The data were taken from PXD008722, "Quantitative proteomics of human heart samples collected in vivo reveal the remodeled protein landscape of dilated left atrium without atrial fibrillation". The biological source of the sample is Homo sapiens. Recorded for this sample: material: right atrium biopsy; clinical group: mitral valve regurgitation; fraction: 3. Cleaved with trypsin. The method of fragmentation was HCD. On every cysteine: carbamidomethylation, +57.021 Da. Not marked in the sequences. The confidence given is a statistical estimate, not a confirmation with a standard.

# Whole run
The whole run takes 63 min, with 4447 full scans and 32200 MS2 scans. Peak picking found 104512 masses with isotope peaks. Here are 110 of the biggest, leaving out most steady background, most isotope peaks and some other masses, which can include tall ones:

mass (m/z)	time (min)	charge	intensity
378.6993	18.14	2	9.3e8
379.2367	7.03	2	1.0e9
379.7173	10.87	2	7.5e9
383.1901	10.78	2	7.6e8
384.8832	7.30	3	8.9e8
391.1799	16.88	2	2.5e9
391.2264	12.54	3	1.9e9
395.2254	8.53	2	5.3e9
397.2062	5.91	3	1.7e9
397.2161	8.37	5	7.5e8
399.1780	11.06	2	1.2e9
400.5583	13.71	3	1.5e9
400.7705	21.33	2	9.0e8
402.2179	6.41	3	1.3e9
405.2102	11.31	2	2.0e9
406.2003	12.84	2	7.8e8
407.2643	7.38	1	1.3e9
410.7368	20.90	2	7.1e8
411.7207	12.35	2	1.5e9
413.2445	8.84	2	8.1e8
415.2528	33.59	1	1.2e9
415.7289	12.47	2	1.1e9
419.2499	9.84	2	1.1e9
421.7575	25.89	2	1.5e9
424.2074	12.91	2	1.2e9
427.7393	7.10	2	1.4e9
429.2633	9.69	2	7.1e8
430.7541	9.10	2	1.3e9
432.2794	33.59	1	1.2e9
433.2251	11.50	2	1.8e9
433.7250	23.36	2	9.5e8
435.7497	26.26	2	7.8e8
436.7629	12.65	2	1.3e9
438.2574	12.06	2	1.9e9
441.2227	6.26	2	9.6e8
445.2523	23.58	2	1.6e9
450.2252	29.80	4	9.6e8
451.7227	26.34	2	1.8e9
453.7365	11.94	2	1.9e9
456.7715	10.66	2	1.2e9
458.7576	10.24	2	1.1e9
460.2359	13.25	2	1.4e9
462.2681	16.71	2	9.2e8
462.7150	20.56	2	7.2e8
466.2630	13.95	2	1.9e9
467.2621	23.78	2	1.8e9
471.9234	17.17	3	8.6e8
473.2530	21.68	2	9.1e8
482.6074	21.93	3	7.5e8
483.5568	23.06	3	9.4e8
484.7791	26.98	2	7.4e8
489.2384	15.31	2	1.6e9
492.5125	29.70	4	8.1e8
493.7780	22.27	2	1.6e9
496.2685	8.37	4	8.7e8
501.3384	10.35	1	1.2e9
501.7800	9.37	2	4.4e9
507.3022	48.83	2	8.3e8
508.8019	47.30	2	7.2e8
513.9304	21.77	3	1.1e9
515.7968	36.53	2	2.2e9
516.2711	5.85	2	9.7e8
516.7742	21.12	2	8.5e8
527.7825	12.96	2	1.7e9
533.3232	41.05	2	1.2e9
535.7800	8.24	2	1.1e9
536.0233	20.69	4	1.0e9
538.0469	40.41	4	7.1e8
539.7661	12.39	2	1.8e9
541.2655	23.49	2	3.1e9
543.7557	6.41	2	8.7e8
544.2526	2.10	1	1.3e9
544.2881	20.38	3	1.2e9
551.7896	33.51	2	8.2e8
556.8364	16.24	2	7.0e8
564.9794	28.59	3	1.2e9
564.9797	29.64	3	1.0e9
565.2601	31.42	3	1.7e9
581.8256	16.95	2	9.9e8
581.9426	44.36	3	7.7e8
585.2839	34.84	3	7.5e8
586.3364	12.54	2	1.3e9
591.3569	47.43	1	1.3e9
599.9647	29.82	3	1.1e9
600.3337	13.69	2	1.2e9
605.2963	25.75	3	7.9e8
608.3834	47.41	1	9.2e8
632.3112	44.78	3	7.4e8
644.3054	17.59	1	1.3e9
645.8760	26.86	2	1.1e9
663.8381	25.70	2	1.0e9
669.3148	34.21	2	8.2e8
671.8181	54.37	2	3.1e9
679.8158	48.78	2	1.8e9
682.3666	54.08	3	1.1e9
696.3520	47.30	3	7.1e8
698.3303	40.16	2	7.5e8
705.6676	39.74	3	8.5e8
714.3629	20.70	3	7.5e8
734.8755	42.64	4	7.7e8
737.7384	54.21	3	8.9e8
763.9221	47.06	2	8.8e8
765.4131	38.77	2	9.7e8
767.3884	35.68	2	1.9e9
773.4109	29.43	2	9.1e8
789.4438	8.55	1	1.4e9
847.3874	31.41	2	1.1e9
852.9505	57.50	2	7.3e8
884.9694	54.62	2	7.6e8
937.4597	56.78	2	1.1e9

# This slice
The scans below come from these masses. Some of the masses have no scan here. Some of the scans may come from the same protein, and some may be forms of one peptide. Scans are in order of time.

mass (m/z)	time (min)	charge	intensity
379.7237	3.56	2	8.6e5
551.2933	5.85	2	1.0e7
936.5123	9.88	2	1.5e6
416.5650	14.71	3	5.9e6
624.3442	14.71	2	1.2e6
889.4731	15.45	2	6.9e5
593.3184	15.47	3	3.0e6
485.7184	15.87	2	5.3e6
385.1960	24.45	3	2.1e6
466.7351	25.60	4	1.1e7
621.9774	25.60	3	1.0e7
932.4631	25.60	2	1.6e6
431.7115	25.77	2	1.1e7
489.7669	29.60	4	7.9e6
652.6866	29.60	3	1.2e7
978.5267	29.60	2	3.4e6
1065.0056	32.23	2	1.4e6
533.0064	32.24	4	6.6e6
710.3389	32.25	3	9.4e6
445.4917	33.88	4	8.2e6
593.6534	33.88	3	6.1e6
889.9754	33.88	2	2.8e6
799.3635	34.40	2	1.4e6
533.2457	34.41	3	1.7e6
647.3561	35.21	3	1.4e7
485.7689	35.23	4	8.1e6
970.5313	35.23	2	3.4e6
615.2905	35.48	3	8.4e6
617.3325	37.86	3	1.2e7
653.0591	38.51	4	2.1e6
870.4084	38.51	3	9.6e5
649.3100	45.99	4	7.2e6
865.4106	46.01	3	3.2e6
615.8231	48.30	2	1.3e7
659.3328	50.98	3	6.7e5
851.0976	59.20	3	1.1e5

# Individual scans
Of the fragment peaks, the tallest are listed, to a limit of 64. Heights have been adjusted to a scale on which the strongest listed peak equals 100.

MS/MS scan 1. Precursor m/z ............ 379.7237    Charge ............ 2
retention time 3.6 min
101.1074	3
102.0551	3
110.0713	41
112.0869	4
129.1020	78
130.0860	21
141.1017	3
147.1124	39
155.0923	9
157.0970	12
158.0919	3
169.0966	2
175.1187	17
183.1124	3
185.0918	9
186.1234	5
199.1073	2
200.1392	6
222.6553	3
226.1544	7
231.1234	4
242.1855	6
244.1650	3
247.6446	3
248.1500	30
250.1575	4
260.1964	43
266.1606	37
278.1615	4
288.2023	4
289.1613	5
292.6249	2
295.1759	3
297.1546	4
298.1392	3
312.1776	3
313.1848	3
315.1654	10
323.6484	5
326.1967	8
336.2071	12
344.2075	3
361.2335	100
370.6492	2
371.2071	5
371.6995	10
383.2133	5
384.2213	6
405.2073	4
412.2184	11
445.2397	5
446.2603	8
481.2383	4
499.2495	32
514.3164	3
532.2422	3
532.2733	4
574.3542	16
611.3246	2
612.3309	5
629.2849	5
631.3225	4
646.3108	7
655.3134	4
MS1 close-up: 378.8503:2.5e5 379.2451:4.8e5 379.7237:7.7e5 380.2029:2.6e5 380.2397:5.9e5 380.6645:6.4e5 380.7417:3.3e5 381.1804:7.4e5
Fragment assignments: y1 +K 147.1124; y2 +I 260.1964; y4 +AD 446.2603; y5 +K 574.3542; y6(2+) +P 336.2071; b2 +SP 185.0918; b3 +K 313.1848; b4 +A 384.2213; b5 +D 499.2495; b6 +I 612.3309; y1-H2O 129.1020; y1-NH3 130.0860; y2-H2O 242.1855; b3-H2O 295.1759; b5-H2O 481.2383; a2 157.0970; precursor-NH3(2+) 371.2071; internal KAD 315.1654; internal PKAD 412.2184; imm(K) 101.1074
Candidates: {"SPKADIK": "99%"}

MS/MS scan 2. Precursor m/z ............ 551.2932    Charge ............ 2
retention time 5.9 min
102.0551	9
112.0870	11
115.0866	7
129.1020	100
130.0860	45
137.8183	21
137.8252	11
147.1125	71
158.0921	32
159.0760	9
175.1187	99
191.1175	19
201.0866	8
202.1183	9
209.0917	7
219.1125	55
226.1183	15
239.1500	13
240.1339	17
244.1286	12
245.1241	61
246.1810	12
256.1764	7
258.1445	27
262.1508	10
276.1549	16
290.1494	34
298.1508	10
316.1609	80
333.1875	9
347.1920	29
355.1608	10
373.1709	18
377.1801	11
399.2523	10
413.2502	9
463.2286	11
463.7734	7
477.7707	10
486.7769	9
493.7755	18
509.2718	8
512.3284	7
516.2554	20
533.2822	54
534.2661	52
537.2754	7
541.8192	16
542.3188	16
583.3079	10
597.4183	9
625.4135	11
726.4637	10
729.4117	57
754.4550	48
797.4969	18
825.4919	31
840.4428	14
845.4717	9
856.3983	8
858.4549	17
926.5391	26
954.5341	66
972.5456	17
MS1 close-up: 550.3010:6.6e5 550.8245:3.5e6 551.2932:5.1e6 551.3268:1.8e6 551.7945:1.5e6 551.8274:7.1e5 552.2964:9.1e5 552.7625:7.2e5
Fragment assignments: y1 +K 147.1125; y2 +V 246.1810; y6 729.4117; y7 +E 858.4549; y8(2+) +K 493.7755; b2 +DK 244.1286; b3 +E 373.1709; b7 856.3983; y1-H2O 129.1020; y1-NH3 130.0860; y7-H2O 840.4428; b2-H2O 226.1183; b3-H2O 355.1608; imm(E) 102.0551
Candidates: {"DKEPKEEVK": "99%"}

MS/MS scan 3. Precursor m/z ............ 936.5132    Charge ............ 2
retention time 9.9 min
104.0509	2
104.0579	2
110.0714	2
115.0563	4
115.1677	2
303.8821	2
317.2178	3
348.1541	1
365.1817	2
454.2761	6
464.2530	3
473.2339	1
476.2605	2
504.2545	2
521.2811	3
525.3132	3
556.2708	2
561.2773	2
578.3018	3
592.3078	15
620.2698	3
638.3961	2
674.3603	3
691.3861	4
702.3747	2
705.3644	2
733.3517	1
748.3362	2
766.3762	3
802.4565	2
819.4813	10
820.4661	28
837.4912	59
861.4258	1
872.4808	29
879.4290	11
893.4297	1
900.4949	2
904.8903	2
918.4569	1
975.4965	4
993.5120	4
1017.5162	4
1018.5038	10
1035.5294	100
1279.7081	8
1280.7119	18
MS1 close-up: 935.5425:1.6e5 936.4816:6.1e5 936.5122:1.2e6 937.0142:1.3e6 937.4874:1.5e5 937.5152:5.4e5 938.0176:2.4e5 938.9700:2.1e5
Fragment assignments: nothing assigned
Candidates: no peptide assigned

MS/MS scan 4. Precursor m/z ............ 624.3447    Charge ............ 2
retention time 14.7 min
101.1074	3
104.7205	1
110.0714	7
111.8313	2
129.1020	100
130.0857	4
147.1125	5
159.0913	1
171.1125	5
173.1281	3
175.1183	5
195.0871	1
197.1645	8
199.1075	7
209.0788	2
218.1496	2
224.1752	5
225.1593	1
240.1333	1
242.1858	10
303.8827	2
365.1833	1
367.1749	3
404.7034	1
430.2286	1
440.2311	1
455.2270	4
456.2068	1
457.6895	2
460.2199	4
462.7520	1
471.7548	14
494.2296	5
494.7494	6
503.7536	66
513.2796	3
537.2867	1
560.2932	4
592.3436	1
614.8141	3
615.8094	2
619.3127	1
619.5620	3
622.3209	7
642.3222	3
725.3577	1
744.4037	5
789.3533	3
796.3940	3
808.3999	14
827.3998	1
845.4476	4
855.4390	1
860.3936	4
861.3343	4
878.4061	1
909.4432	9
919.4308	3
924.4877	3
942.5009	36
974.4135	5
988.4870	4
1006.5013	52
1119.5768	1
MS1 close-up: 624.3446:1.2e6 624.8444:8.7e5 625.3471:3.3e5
Fragment assignments: y1 +K 147.1125; y2 +A 218.1496; y3 +M(+15.99) 365.1833; y4 +E 494.2296; y5 +K 622.3209; y6 +W 808.3999; y6(2+) 404.7034; y7 +T 909.4432; y7(2+) 455.2270; y8 +P 1006.5013; y8(2+) 503.7536; y9 +I 1119.5768; y9(2+) 560.2932; b2 +KI 242.1858; y1-H2O 129.1020; y1-NH3 130.0857; y4-CH4SO 430.2286; y6-CH4SO 744.4037; y7-CH4SO 845.4476; y8-CH4SO 942.5009; y8-H2O 988.4870; y8-CH4SO(2+) 471.7548; y8-H2O(2+) 494.7494; b2-H2O 224.1752; b2-NH3 225.1593; a1 101.1074; precursor-CH4SO(2+) 592.3436; internal PT-CO 171.1125; internal PT 199.1075; internal PTWK 513.2796; internal PTWKE 642.3222; internal PTWKEM(+15.99) 789.3533; imm(W) 159.0913
Candidates: {"KIPTWKEM(+15.99)AK": "99%"}

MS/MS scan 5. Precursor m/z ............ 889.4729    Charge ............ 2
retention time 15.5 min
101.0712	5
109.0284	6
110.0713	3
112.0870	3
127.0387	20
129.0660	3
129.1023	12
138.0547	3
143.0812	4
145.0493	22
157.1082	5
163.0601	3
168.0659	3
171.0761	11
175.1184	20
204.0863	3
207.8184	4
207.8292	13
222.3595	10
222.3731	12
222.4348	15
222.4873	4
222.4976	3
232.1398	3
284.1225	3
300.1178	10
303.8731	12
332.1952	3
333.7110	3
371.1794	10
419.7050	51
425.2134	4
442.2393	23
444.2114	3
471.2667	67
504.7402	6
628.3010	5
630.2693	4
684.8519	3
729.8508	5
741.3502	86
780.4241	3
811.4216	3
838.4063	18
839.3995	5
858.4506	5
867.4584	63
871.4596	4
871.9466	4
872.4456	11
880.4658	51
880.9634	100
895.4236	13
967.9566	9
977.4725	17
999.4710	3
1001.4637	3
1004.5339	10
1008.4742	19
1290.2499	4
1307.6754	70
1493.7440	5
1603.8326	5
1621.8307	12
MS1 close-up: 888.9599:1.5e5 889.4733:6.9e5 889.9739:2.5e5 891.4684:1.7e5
Fragment assignments: y1 +R 175.1184; y10 1004.5339; y13 +TTT 1307.6754; y15 +AD 1493.7440; y16 +K 1621.8307; y16(2+) 811.4216; b4 471.2667; b8 871.4596; b16 1603.8326; y1-H2O 157.1082; precursor-H2O(2+) 880.4658; precursor-NH3(2+) 880.9634; imm(R-NH3) 112.0870
Candidates: {"RKADTTTPTTSAITASR": "90%"}

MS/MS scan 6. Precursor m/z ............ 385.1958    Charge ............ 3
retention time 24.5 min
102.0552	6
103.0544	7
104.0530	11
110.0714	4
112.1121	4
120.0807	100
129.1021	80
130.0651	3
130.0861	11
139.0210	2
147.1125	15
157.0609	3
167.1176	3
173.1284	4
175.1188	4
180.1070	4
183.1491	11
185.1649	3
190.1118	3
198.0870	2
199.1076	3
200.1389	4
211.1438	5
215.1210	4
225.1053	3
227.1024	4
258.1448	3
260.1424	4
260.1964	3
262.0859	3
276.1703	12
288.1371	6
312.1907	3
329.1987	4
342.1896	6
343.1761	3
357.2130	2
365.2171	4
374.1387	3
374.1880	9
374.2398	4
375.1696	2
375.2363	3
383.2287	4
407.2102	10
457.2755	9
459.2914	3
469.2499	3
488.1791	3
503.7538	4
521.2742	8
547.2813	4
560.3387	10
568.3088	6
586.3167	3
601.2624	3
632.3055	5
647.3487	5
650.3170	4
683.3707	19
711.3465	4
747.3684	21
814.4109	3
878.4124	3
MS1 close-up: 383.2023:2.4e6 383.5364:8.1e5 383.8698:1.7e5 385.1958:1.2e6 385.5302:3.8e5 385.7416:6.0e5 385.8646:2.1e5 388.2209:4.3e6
Fragment assignments: y1 +K 147.1125; y2 +I 260.1964; y3 +N 374.2398; y4 +M(+15.99) 521.2742; y5 +E 650.3170; y6 +P 747.3684; y6(2+) 374.1880; y7 +M 878.4124; y8(2+) +K 503.7538; b2 +FK 276.1703; b3 +M 407.2102; y1-H2O 129.1021; y1-NH3 130.0861; y3-NH3 357.2130; y4-CH4SO 457.2755; y5-CH4SO 586.3167; y5-H2O 632.3055; y6-CH4SO 683.3707; y6-CH4SO(2+) 342.1896; y7-CH4SO 814.4109; internal PE-CO 199.1076; internal PE 227.1024; internal KM 260.1424; internal M(+15.99)N 262.0859; internal PEM(+15.99) 374.1387; internal M(+15.99)NI 375.1696; internal PEM(+15.99)N 488.1791; internal PEM(+15.99)NI 601.2624; imm(E) 102.0552; imm(M) 104.0530; imm(F) 120.0807
Candidates: {"FKMPEM(+15.99)NIK": "99%"}

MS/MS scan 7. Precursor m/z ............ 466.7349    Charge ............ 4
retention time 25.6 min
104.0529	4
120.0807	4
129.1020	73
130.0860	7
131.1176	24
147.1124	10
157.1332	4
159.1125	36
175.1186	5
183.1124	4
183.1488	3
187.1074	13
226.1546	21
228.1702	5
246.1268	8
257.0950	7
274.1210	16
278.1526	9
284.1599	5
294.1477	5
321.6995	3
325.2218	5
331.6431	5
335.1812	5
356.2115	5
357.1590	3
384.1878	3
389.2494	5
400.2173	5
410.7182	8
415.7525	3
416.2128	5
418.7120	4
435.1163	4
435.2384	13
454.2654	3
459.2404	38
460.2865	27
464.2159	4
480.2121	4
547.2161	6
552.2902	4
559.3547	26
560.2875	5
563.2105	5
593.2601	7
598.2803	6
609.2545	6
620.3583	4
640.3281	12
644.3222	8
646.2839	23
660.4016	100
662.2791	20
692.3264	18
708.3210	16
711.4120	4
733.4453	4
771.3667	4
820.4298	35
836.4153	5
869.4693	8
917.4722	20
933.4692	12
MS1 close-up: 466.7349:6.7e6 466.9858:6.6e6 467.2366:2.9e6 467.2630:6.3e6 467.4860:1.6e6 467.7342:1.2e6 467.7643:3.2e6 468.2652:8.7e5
Fragment assignments: y1 +K 147.1124; y2 +M 278.1526; y4 +GE 464.2159; y5 +E 593.2601; y6 +V 692.3264; y7(2+) +K 410.7182; y8 +P 917.4722; y8(2+) 459.2404; y10(2+) +SV 552.2902; b2 +VK 228.1702; b4 +GD 400.2173; b6 +M(+15.99)D 662.2791; b6(2+) 331.6431; y1-H2O 129.1020; y1-NH3 130.0860; b6-CH4SO 598.2803; internal SVP 284.1599; internal VPK 325.2218; internal GDM(+15.99)D 435.1163; internal PKVE 454.2654; internal PKVEGE 640.3281; imm(M) 104.0529
Candidates: {"VKGDM(+15.99)DVSVPKVEGEMK": "95%"}
Likely co-fragmented peptide: LCTVATLR/2 at m/z 467.26, with y1 175.1186; b2 274.1210; y3 389.2494; y4 460.2865; y5 559.3547; y6 660.4016; y7 820.4298

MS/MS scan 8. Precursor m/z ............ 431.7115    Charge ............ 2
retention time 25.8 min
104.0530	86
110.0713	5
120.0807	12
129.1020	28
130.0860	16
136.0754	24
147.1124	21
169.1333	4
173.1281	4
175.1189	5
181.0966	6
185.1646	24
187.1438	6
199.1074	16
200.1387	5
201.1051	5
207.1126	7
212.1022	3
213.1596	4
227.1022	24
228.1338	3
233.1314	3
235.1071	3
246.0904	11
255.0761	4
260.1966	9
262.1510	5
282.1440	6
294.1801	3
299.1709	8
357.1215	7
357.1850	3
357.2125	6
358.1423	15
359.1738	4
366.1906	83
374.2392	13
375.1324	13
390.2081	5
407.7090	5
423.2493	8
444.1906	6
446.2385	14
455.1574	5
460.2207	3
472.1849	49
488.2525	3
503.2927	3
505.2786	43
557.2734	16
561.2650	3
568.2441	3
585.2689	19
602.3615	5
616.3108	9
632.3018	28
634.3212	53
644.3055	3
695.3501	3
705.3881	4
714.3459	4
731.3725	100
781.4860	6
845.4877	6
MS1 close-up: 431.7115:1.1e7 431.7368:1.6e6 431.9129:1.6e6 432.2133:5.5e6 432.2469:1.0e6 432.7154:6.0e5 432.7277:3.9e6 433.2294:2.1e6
Relative to scan 6, the neutral mass is about 291.16 Da lighter. The peaks in common include that scan's y1, y2 and y3.
Fragment assignments: y1 +K 147.1124; y2 +I 260.1966; y3 +N 374.2392; y4 +M 505.2786; y5 +E 634.3212; y6 +P 731.3725; y6(2+) 366.1906; b3 +MPE 358.1423; y1-H2O 129.1020; y1-NH3 130.0860; y3-NH3 357.2125; y4-NH3 488.2525; y5-H2O 616.3108; y6-NH3 714.3459; y6-H2O(2+) 357.1850; a2 201.1051; internal PE-CO 199.1074; internal NI-CO 200.1387; internal PE 227.1022; internal NI 228.1338; internal MN 246.0904; internal EMN-H2O 357.1215; internal MNI 359.1738; internal EMN 375.1324; internal PEMN 472.1849; internal PEMNI 585.2689; imm(M) 104.0530
Candidates: {"MPEMNIK": "99%"}

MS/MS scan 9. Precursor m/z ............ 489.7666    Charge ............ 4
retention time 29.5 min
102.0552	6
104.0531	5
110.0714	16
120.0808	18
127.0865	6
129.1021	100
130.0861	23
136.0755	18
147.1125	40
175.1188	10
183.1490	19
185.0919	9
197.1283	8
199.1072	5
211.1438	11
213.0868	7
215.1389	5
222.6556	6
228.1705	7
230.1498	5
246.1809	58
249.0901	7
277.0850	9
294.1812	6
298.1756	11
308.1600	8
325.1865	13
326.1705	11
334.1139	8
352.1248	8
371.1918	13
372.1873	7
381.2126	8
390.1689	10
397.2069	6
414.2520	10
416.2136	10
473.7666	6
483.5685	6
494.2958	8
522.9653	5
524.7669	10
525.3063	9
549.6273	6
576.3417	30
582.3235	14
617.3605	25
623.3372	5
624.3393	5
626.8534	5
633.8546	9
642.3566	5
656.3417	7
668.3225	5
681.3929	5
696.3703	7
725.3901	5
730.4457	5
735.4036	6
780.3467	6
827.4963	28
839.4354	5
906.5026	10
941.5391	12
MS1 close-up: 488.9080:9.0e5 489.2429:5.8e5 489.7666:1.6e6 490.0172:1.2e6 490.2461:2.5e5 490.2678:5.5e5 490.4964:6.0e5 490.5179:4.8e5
Fragment assignments: y1 +K 147.1125; y2 +V 246.1809; y5 +KQD 617.3605; y6 +I 730.4457; y7 +P 827.4963; y7(2+) 414.2520; y8 +N 941.5391; y10(2+) +PL 576.3417; y11(2+) +D 633.8546; y14(3+) +ATK 522.9653; b2 +M(+15.99)E 277.0850; b3 +I 390.1689; y1-H2O 129.1021; y1-NH3 130.0861; y2-H2O 228.1705; b2-CH4SO 213.0868; b3-CH4SO 326.1705; b4-CH4SO 397.2069; b13-H2O(2+) 725.3901; a2 249.0901; precursor-CH4SO(4+) 473.7666; internal PLN 325.1865; internal KQD 372.1873; internal ATKD 416.2136; internal PIKQD 582.3235; internal PIKQDV 681.3929; imm(E) 102.0552; imm(M) 104.0531
Candidates: {"M(+15.99)EIATKDPLNPIKQDVK": "99%"}

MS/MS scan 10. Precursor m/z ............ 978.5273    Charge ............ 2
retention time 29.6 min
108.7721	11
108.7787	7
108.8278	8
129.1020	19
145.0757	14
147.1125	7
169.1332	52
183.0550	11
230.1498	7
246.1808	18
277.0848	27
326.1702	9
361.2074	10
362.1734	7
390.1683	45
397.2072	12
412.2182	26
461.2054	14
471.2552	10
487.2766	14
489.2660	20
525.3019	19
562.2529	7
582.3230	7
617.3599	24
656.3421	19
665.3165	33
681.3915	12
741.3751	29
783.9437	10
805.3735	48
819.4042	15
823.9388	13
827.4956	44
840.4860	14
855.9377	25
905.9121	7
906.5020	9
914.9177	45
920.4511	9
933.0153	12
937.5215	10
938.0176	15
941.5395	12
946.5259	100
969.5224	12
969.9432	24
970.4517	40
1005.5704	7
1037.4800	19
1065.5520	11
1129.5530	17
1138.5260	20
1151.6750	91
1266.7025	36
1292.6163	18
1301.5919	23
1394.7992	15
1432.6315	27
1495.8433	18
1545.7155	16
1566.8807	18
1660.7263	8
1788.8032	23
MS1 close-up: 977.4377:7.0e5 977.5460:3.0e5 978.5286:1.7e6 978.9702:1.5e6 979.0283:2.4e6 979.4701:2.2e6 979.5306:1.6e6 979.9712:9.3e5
Same neutral mass as scan 9, in a different charge state and at about the same time. Shared peaks include scan 9's b2, b3, y1, y2, y5, y7 and y8.
Fragment assignments: y1 +K 147.1125; y2 +V 246.1808; y3 +D 361.2074; y4 +Q 489.2660; y5 +K 617.3599; y7 +PI 827.4956; y8 +N 941.5395; y10 +PL 1151.6750; y11 +D 1266.7025; y12 +K 1394.7992; y13 +T 1495.8433; y14 +A 1566.8807; y14(2+) 783.9437; y15(2+) +I 840.4860; b2 +M(+15.99)E 277.0848; b3 +I 390.1683; b4 +A 461.2054; b5 +T 562.2529; b7 +KD 805.3735; b10 +PLN 1129.5530; b15(2+) 855.9377; y1-H2O 129.1020; y4-H2O 471.2552; b3-CH4SO 326.1702; b4-CH4SO 397.2072; b7-CH4SO 741.3751; b10-CH4SO 1065.5520; a3 362.1734; precursor-CH4SO(2+) 946.5259; precursor-H2O(2+) 969.5224; internal TK 230.1498; internal PIKQD 582.3230; internal PIKQDV 681.3915
Candidates: {"M(+15.99)EIATKDPLNPIKQDVK": "99%"}

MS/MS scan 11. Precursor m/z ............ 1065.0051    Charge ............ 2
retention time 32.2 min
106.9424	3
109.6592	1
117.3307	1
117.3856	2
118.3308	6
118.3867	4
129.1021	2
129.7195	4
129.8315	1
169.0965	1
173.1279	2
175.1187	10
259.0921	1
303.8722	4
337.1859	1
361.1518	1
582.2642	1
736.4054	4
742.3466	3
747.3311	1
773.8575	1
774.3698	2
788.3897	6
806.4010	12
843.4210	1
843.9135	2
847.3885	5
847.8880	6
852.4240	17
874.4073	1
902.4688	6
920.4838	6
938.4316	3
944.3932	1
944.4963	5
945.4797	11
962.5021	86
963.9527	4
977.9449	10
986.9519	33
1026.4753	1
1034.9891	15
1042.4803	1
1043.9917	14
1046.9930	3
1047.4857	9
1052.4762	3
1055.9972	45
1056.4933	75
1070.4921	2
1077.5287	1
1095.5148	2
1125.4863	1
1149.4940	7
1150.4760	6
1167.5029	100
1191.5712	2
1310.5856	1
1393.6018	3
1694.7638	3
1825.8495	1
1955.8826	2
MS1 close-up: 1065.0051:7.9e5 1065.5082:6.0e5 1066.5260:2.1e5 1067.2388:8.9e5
Fragment assignments: y1 +R 175.1187; y5 736.4054; y7 +PE 962.5021; y8 +D 1077.5287; y9 +N 1191.5712; y12(2+) +INE 774.3698; y13(2+) +R 852.4240; b4 582.2642; b7 +INE 938.4316; b8 +N 1052.4762; b9 +D 1167.5029; b11 +PE 1393.6018; b14 +YIR 1825.8495; b15(2+) +E 977.9449; y7-H2O 944.4963; y7-NH3 945.4797; y13-H2O(2+) 843.4210; y13-NH3(2+) 843.9135; b9-H2O 1149.4940; b9-NH3 1150.4760; precursor-H2O(2+) 1055.9972; precursor-NH3(2+) 1056.4933; internal PEYIRE 788.3897
Candidates: {"YFDRINENDPEYIRER": "99%"}

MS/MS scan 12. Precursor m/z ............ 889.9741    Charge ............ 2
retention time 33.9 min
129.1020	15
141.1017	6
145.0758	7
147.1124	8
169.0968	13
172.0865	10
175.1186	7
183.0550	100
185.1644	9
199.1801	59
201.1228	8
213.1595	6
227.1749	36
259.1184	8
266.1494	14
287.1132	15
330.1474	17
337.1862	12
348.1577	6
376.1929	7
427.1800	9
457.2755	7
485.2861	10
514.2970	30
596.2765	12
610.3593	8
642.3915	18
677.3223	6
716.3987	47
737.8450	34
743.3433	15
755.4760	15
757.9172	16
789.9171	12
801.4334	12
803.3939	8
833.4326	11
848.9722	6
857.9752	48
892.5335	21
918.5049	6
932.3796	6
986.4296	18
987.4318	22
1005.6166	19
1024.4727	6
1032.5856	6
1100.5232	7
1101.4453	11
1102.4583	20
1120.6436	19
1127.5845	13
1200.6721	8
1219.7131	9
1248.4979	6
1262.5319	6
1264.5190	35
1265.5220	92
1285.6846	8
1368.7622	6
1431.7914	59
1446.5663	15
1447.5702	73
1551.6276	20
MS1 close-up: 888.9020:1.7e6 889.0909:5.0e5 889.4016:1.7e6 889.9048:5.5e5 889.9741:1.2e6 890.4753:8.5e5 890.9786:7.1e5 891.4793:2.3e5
Fragment assignments: y1 +K 147.1124; y4 +PNV 457.2755; y5 +G 514.2970; y6 +K 642.3915; y7 +L 755.4760; y8 +H 892.5335; y9 +L 1005.6166; y10 +D 1120.6436; y11 +V 1219.7131; y11(2+) 610.3593; y13 +PD 1431.7914; y13(2+) 716.3987; y14(2+) +M(+15.99) 789.9171; y15(2+) +S 833.4326; b2 +IS 201.1228; b3 +M(+15.99) 348.1577; b9 1024.4727; y1-H2O 129.1020; y14-CH4SO(2+) 757.9172; y15-CH4SO(2+) 801.4334; b3-H2O 330.1474; precursor-CH4SO(2+) 857.9752; internal PDVD 427.1800; internal PDVDLH 677.3223
Candidates: {"ISM(+15.99)PDVDLHLKGPNVK": "99%"}

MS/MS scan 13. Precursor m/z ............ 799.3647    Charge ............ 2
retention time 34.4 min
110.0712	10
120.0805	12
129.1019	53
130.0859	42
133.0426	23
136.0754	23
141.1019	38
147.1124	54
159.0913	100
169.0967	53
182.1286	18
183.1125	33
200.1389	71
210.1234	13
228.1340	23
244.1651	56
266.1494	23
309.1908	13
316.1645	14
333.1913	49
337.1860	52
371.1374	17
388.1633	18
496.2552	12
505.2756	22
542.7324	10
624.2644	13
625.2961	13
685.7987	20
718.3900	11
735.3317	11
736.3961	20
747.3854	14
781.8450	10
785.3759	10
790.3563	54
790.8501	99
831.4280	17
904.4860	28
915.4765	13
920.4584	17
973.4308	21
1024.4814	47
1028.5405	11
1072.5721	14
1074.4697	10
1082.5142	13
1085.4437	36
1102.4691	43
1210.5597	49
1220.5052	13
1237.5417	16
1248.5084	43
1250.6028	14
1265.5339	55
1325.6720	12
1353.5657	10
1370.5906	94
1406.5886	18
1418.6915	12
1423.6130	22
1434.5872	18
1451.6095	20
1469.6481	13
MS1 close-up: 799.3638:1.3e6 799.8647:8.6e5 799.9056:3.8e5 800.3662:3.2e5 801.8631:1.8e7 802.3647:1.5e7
Fragment assignments: y1 +K 147.1124; y2 +W 333.1913; y3 +Y 496.2552; y4 +E 625.2961; y8 1024.4814; y9 +W 1210.5597; y10 +C 1370.5906; y10(2+) 685.7987; y11 +V 1469.6481; y11(2+) 735.3317; b2 +QV 228.1340; b3 +C 388.1633; b8 973.4308; b9 +E 1102.4691; b10 +Y 1265.5339; b11 +W 1451.6095; y1-H2O 129.1019; y1-NH3 130.0859; y2-NH3 316.1645; y10-NH3 1353.5657; b2-H2O 210.1234; b3-NH3 371.1374; b9-NH3 1085.4437; b9-H2O(2+) 542.7324; b10-NH3 1248.5084; b10-H2O(2+) 624.2644; b11-NH3 1434.5872; a2 200.1389; a9 1074.4697; a10 1237.5417; a11 1423.6130; precursor-H2O(2+) 790.3563; precursor-NH3(2+) 790.8501; imm(C(cam)) 133.0426; imm(Y) 136.0754; imm(W) 159.0913
Candidates: {"QVCWGARDEYWK": "99%"}

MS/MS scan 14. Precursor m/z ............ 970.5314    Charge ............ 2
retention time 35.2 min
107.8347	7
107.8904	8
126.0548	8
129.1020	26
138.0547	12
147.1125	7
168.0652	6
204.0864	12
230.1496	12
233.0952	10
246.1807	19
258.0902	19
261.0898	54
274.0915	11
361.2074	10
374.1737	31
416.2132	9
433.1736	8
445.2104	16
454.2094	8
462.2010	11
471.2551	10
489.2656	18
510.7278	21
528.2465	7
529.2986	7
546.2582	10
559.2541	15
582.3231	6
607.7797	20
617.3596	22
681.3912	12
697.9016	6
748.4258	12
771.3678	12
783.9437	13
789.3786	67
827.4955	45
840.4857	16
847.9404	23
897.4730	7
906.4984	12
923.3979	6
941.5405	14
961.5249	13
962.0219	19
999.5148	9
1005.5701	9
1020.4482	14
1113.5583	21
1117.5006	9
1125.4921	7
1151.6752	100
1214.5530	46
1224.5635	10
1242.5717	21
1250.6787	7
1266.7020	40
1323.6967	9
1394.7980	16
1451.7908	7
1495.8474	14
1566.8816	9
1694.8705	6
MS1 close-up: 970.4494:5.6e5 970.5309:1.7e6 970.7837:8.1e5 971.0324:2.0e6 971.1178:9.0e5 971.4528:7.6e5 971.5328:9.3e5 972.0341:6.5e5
Compared with scan 9, the neutral mass is about 15.99 Da lighter. The peaks in common include scan 9's y1, y2, y5, y7 and y8. Shifted by that mass: scan 9's b2 to 261.0898, b3 to 374.1737.
Fragment assignments: y1 +K 147.1125; y2 +V 246.1807; y3 +D 361.2074; y4 +Q 489.2656; y5 +K 617.3596; y7 +PI 827.4955; y8 +N 941.5405; y10 +PL 1151.6752; y11 +D 1266.7020; y12 +K 1394.7980; y12(2+) 697.9016; y13 +T 1495.8474; y13(2+) 748.4258; y14 +A 1566.8816; y14(2+) 783.9437; y15(2+) +I 840.4857; b2 +ME 261.0898; b3 +I 374.1737; b4 +A 445.2104; b5 +T 546.2582; b7 +KD 789.3786; b9 +PL 999.5148; b10 +N 1113.5583; b12 +PI 1323.6967; b13 +K 1451.7908; b15 +QD 1694.8705; b15(2+) 847.9404; b16(2+) +V 897.4730; y1-H2O 129.1020; y4-H2O 471.2551; b5-H2O 528.2465; b7-H2O 771.3678; a2 233.0952; precursor-H2O(2+) 961.5249; precursor-NH3(2+) 962.0219; internal TK 230.1496; internal ATKD 416.2132; internal PIKQD 582.3231; internal PIKQDV 681.3912
Candidates: {"MEIATKDPLNPIKQDVK": "99%"}

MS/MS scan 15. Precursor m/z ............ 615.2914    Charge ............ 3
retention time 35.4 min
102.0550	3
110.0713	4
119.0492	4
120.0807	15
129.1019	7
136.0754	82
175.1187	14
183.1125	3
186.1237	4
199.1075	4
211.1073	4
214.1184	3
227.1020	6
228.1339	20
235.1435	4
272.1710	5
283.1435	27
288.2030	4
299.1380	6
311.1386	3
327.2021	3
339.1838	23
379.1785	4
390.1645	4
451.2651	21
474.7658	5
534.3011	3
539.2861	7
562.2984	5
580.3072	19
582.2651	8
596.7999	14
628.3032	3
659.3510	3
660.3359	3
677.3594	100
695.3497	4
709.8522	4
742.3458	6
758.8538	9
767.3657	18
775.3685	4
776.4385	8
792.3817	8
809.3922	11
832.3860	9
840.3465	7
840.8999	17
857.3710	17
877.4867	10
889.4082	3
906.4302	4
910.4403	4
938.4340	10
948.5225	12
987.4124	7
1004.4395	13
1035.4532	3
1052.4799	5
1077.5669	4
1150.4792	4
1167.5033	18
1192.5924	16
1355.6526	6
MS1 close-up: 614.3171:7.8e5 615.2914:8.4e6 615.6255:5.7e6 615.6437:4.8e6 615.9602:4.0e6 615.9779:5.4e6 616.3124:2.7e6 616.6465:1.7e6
Against scan 11, the neutral mass is about 285.14 Da lighter. Recurring here: that scan's b4, b7, b8, b9 and y1. Moved by the same mass, divided by the ion's charge: that scan's y5 to 451.2651 (y3 here), y7 to 677.3594 (y5 here), y8 to 792.3817 (y6 here), y9 to 906.4302 (y7 here), y13(2+) to 709.8522 (y11(2+) here).
Fragment assignments: y1 +R 175.1187; y2 +I 288.2030; y3 +Y 451.2651; y4 +E 580.3072; y5 +P 677.3594; y5(2+) 339.1838; y6 +D 792.3817; y7 +N 906.4302; y11(2+) 709.8522; y12(2+) +D 767.3657; y13(2+) +F 840.8999; b2 +YF 311.1386; b4 +DR 582.2651; b5 +I 695.3497; b6 +N 809.3922; b7 +E 938.4340; b8 +N 1052.4799; b9 +D 1167.5033; y4-H2O 562.2984; y5-H2O 659.3510; y5-NH3 660.3359; y7-NH3 889.4082; y12-NH3(2+) 758.8538; y13-NH3(2+) 832.3860; b8-NH3 1035.4532; b9-NH3 1150.4792; a2 283.1435; a7 910.4403; internal PE-CO 199.1075; internal PE 227.1020; internal IN 228.1339; internal PEY 390.1645; imm(E) 102.0550; imm(F) 120.0807; imm(Y) 136.0754
Candidates: {"YFDRINENDPEYIR": "99%"}

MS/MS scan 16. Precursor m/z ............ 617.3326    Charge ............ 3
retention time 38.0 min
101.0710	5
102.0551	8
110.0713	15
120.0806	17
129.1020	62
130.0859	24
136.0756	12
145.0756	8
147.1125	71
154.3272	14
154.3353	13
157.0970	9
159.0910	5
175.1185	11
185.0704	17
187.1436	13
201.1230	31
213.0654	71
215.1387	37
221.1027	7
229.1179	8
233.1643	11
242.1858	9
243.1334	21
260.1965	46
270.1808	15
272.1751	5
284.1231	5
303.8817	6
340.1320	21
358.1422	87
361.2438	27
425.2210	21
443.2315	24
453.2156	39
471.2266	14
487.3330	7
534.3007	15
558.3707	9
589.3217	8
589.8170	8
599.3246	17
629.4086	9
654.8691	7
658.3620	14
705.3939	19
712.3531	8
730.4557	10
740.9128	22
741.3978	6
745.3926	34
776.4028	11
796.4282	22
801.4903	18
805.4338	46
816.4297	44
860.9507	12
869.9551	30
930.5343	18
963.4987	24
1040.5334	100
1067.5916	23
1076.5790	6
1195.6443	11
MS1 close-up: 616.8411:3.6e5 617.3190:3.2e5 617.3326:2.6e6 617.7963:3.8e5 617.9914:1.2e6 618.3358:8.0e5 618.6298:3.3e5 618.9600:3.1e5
Fragment assignments: nothing assigned
Candidates: unassigned
Part of the spectrum fits: GVLFASGQNLAR/2 at m/z 616.84, with b2 157.0970; y1 175.1185; b3 270.1808; y6 658.3620; y7 745.3926; y8 816.4297; y9 963.4987; y10 1076.5790

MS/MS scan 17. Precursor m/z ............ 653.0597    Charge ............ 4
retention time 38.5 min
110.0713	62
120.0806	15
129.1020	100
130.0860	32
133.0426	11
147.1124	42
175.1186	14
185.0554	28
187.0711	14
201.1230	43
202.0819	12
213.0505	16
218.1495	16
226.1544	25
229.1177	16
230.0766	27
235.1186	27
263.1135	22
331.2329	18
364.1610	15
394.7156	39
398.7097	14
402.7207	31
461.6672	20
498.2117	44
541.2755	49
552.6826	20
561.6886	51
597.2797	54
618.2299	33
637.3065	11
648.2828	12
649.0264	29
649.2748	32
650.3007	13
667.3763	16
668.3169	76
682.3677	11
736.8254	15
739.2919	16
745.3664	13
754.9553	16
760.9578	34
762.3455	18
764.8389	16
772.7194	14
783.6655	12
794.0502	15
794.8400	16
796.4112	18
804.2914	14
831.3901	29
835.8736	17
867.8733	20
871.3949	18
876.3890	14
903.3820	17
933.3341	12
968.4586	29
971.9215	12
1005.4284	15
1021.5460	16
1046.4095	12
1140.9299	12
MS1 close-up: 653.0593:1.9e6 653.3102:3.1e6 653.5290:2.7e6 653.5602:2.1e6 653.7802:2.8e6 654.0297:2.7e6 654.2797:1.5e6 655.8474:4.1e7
Fragment assignments: y1 +R 175.1186; y3 +YC 498.2117; y4 +V 597.2797; y5 +A 668.3169; y6 +K 796.4112; y6(2+) 398.7097; y8 +GD 968.4586; y9(2+) +L 541.2755; y12(2+) +M(+15.99)ED 736.8254; y14(2+) +FD 867.8733; y16(2+) +HA 971.9215; y16(3+) 648.2828; y20(3+) 794.0502; b2 +DN 230.0766; b6 667.3763; b7(2+) +H 402.7207; b13(2+) 764.8389; y14-CH4SO(2+) 835.8736; b2-NH3 213.0505; a2 202.0819; imm(H) 110.0713; imm(F) 120.0806; imm(C(cam)) 133.0426
Candidates: {"DNPKIVHAFDM(+15.99)EDLGDKAVYCR": "99%"}

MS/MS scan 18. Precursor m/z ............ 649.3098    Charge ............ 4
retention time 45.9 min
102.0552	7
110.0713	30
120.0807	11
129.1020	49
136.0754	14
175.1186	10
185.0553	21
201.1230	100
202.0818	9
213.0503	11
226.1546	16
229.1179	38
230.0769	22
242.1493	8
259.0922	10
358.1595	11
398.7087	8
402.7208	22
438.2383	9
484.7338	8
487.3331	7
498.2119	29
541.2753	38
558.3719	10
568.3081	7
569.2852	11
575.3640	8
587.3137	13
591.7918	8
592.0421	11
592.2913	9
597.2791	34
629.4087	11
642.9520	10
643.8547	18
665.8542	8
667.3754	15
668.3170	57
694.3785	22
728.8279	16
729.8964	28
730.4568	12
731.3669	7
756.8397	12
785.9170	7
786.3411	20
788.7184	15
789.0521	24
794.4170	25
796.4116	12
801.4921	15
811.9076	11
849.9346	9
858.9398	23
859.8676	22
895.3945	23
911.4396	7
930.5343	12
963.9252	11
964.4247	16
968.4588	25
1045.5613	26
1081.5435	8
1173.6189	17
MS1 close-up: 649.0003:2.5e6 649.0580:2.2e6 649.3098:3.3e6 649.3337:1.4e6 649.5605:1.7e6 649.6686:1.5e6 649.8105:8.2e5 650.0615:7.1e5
Fragment assignments: y1 +R 175.1186; y3 +YC 498.2119; y4 +V 597.2791; y5 +A 668.3170; y6 +K 796.4116; y6(2+) 398.7087; y7 +D 911.4396; y8 +G 968.4588; y8(2+) 484.7338; y9 +L 1081.5435; y9(2+) 541.2753; y12(2+) +MED 728.8279; y13(2+) +D 786.3411; y15(2+) +AF 895.3945; y16(2+) +H 963.9252; y16(3+) 642.9520; y20(3+) 788.7184; y20(4+) 591.7918; b2 +DN 230.0769; b5 +PKI 568.3081; b6 +V 667.3754; b7(2+) +H 402.7208; b8(2+) +A 438.2383; b10(2+) +FD 569.2852; b13(2+) +MED 756.8397; b2-NH3 213.0503; a2 202.0818; internal DL-CO 201.1230; internal PK 226.1546; internal DL 229.1179; internal EDL 358.1595; internal PKIVH 575.3640; imm(E) 102.0552; imm(H) 110.0713; imm(F) 120.0807; imm(Y) 136.0754; y20(4+) isotope 592.0421; y20(4+) 2nd isotope 592.2913; y20(3+) isotope 789.0521; y16(2+) isotope 964.4247
Candidates: {"DNPKIVHAFDMEDLGDKAVYCR isolated at M+1": "99%"}

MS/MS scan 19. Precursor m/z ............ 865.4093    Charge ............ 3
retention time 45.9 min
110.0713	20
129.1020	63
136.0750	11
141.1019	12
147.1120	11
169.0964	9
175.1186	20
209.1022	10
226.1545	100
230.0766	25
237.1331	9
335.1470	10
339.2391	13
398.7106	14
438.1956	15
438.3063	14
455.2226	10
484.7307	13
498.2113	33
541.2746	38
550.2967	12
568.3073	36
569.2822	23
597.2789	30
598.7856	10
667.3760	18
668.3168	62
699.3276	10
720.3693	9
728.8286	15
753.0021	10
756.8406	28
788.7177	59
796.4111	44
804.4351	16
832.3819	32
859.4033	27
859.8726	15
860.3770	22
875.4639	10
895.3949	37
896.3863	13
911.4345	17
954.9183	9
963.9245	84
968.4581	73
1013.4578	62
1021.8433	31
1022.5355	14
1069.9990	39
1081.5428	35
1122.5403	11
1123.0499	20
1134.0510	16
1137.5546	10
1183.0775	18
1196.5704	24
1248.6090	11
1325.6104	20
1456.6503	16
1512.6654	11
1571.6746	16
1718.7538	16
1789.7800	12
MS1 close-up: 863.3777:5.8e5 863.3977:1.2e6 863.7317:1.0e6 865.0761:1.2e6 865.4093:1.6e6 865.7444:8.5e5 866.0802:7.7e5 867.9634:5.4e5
Fragment assignments: y1 +R 175.1186; y2 +C 335.1470; y3 +Y 498.2113; y4 +V 597.2789; y5 +A 668.3168; y6 +K 796.4111; y6(2+) 398.7106; y7 +D 911.4345; y8 +G 968.4581; y8(2+) 484.7307; y9 +L 1081.5428; y9(2+) 541.2746; y10 +D 1196.5704; y10(2+) 598.7856; y11 +E 1325.6104; y12 +M 1456.6503; y12(2+) 728.8286; y13 +D 1571.6746; y14 +F 1718.7538; y14(2+) 859.8726; y15 +A 1789.7800; y15(2+) 895.3949; y16(2+) +H 963.9245; y17(2+) +V 1013.4578; y18(2+) +I 1069.9990; y19(2+) +K 1134.0510; y20(3+) +P 788.7177; b2 +DN 230.0766; b4 +PK 455.2226; b5 +I 568.3073; b6 +V 667.3760; b7 +H 804.4351; b8 +A 875.4639; b9 +F 1022.5355; b10 +D 1137.5546; b10(2+) 569.2822; b12(2+) +ME 699.3276; b13 +D 1512.6654; b13(2+) 756.8406; y16-H2O(2+) 954.9183; b4-NH3 438.1956; b5-H2O 550.2967; precursor-NH3(3+) 859.4033; internal HA 209.1022; internal PK 226.1545; internal VH 237.1331; internal PKI 339.2391; internal PKIV 438.3063; imm(H) 110.0713; imm(Y) 136.0750; y14(2+) isotope 860.3770
Candidates: {"DNPKIVHAFDMEDLGDKAVYCR isolated at M+1": "99%"}

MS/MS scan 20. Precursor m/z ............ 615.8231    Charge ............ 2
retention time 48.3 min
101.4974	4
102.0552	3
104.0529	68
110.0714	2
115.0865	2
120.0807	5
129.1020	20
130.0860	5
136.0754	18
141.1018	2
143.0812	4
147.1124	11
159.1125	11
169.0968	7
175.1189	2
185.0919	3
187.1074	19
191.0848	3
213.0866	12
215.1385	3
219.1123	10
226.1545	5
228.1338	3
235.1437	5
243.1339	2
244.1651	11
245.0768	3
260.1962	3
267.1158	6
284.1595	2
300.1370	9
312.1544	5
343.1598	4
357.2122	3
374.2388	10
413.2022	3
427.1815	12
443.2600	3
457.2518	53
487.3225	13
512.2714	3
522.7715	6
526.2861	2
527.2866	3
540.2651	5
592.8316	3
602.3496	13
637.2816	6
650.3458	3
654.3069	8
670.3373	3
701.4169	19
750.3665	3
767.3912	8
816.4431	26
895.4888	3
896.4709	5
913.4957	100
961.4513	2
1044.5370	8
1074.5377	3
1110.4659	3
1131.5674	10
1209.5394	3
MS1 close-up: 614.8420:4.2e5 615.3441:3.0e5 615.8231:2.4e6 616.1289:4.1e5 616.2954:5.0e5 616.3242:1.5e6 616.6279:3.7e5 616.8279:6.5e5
Fragment assignments: y1 +K 147.1124; y2 +L 260.1962; y3 +N 374.2388; y4 +L 487.3225; y5 +D 602.3496; y6 +V 701.4169; y7 +D 816.4431; y8 +P 913.4957; y8(2+) 457.2518; y9 +M 1044.5370; y9(2+) 522.7715; y10 +S 1131.5674; b2 +VS 187.1074; y1-H2O 129.1020; y1-NH3 130.0860; y3-NH3 357.2122; y8-H2O 895.4888; y8-NH3 896.4709; b2-H2O 169.0968; b3-H2O 300.1370; a2 159.1125; internal PD-CO 185.0919; internal PD 213.0866; internal LN 228.1338; internal PDV 312.1544; internal DLN 343.1598; internal PDVD 427.1815; internal PDVDL 540.2651; internal PDVDLN 654.3069; imm(M) 104.0529
Candidates: {"VSMPDVDLNLK": "99%"}

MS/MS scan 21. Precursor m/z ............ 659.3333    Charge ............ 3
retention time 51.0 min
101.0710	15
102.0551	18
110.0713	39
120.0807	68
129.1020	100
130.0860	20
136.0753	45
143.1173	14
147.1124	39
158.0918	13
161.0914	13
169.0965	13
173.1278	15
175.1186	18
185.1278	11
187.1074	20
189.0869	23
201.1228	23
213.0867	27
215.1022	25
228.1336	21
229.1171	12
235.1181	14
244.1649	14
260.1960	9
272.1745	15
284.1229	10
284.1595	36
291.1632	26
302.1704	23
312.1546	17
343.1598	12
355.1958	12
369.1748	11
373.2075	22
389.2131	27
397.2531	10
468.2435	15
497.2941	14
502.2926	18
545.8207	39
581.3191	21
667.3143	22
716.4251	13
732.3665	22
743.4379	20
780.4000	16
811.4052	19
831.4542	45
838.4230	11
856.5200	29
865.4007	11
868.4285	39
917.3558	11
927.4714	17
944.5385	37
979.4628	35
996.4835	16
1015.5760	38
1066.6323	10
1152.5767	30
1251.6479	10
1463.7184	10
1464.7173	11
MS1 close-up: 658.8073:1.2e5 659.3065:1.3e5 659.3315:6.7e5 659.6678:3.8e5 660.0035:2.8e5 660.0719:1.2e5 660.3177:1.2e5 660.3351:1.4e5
Fragment assignments: y1 +K 147.1124; y2 +L 260.1960; y3 +H 397.2531; y6 +PDW(+15.99) 811.4052; y7 +G 868.4285; y8 +Q 996.4835; y10 +GV 1152.5767; y11 +V 1251.6479; y13 +PD 1463.7184; y13(2+) 732.3665; b2 +VD 215.1022; y1-H2O 129.1020; y1-NH3 130.0860; y4-H2O 581.3191; y8-NH3 979.4628; a2 187.1074; internal APD 284.1229; internal PDV 312.1546; internal DIN 343.1598; internal PDVG 369.1748; internal PDVGV 468.2435; imm(Q) 101.0710; imm(H) 110.0713; y13 isotope 1464.7173
Candidates: {"VDINAPDVGVQGPDW(+15.99)HLK": "70%", "anything else": "30%"}

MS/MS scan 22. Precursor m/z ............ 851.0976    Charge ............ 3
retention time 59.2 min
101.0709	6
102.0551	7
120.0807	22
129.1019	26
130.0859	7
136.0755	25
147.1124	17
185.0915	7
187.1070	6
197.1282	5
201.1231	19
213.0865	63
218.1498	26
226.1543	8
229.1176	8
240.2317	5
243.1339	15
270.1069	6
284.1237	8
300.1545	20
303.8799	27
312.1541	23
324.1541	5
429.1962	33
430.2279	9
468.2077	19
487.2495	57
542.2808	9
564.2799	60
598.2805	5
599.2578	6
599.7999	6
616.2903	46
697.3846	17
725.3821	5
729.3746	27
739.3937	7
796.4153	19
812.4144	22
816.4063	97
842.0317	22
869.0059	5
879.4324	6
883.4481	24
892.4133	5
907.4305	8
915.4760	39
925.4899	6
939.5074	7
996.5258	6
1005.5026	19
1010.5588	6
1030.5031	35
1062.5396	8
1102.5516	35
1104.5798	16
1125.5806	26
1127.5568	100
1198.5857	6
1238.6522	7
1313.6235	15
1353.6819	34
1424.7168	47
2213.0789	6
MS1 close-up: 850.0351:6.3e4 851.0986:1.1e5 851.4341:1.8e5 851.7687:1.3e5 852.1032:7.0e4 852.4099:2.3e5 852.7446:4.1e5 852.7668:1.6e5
Fragment assignments: y1 +K 147.1124; y2 +A 218.1498; y4 +PD 430.2279; y5 +G 487.2495; y6 +E 616.2903; y7 +I 729.3746; y8 +S 816.4063; y9 +V 915.4760; y10 +D 1030.5031; y11 +P 1127.5568; y11(2+) 564.2799; y12 +A 1198.5857; y12(2+) 599.7999; y13 +D 1313.6235; y20(2+) 1005.5026; b3 +ADI 300.1545; b4 +E 429.1962; b5 +I 542.2808; b11 1125.5806; b12 +I 1238.6522; b13 +D 1353.6819; b14 +A 1424.7168; y1-H2O 129.1019; y1-NH3 130.0859; y2-NH3 201.1231; y6-H2O 598.2805; internal PD-CO 185.0915; internal VS 187.1070; internal PD 213.0865; internal PK 226.1543; internal DI 229.1176; internal IE 243.1339; internal GPD 270.1069; internal DAP 284.1237; internal PDV 312.1541; imm(E) 102.0551
Candidates: {"ADIEISGPKVDIDAPDVSIEGPDAK": "99%"}

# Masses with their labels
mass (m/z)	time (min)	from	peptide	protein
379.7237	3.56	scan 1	SPKADIK	AHNAK
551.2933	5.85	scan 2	DKEPKEEVK	CALD1
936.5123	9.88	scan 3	no label	-
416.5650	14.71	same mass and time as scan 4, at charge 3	KIPTWKEM(+15.99)AK	MACROD1
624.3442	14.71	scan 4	KIPTWKEM(+15.99)AK	MACROD1
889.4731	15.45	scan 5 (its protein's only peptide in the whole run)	RKADTTTPTTSAITASR	BRD3 (rests on one peptide)
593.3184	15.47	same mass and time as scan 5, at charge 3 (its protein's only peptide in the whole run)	RKADTTTPTTSAITASR	BRD3 (rests on one peptide)
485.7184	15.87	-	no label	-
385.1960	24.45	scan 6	FKMPEM(+15.99)NIK	AHNAK
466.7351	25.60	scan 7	VKGDM(+15.99)DVSVPKVEGEMK	AHNAK
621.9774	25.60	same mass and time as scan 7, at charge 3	VKGDM(+15.99)DVSVPKVEGEMK	AHNAK
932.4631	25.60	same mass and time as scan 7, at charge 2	VKGDM(+15.99)DVSVPKVEGEMK	AHNAK
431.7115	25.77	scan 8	MPEMNIK	AHNAK
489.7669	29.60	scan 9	M(+15.99)EIATKDPLNPIKQDVK	PPA1
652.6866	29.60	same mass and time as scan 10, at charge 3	M(+15.99)EIATKDPLNPIKQDVK	PPA1
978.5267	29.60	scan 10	M(+15.99)EIATKDPLNPIKQDVK	PPA1
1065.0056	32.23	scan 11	YFDRINENDPEYIRER	ADD3
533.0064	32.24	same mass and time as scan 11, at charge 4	YFDRINENDPEYIRER	ADD3
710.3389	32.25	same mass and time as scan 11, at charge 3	YFDRINENDPEYIRER	ADD3
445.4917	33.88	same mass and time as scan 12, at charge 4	ISM(+15.99)PDVDLHLKGPNVK	AHNAK
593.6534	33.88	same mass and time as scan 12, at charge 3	ISM(+15.99)PDVDLHLKGPNVK	AHNAK
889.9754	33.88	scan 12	ISM(+15.99)PDVDLHLKGPNVK	AHNAK
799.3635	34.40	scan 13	QVCWGARDEYWK	COA6
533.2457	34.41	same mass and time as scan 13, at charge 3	QVCWGARDEYWK	COA6
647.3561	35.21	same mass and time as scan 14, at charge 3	MEIATKDPLNPIKQDVK	PPA1
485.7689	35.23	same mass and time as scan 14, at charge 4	MEIATKDPLNPIKQDVK	PPA1
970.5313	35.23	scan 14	MEIATKDPLNPIKQDVK	PPA1
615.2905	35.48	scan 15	YFDRINENDPEYIR	ADD3
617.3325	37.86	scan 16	no label	-
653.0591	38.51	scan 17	DNPKIVHAFDM(+15.99)EDLGDKAVYCR	CISD1
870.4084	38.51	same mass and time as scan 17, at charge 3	DNPKIVHAFDM(+15.99)EDLGDKAVYCR	CISD1
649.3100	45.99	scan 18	DNPKIVHAFDMEDLGDKAVYCR isolated at M+1	CISD1
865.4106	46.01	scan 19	DNPKIVHAFDMEDLGDKAVYCR isolated at M+1	CISD1
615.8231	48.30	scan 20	VSMPDVDLNLK	AHNAK
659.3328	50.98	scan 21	VDINAPDVGVQGPDW(+15.99)HLK (uncertain)	AHNAK, if the peptide is right
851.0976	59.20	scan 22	ADIEISGPKVDIDAPDVSIEGPDAK	AHNAK

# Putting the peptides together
- Scans 1, 6, 7, 8, 12, 20 and 22: 7 peptides of Neuroblast differentiation-associated protein AHNAK (AHNAK, Q09666). These scans cover residues 806-814, 818-833, 1667-1683, 1781-1791, 4343-4367 and 4986-4992 of its 5890 residues. Scan 21 may belong here too.
- Scans 11 and 15: 2 peptides of Gamma-adducin (ADD3, Q9UEY8). These scans cover residues 24-39 of its 706 residues.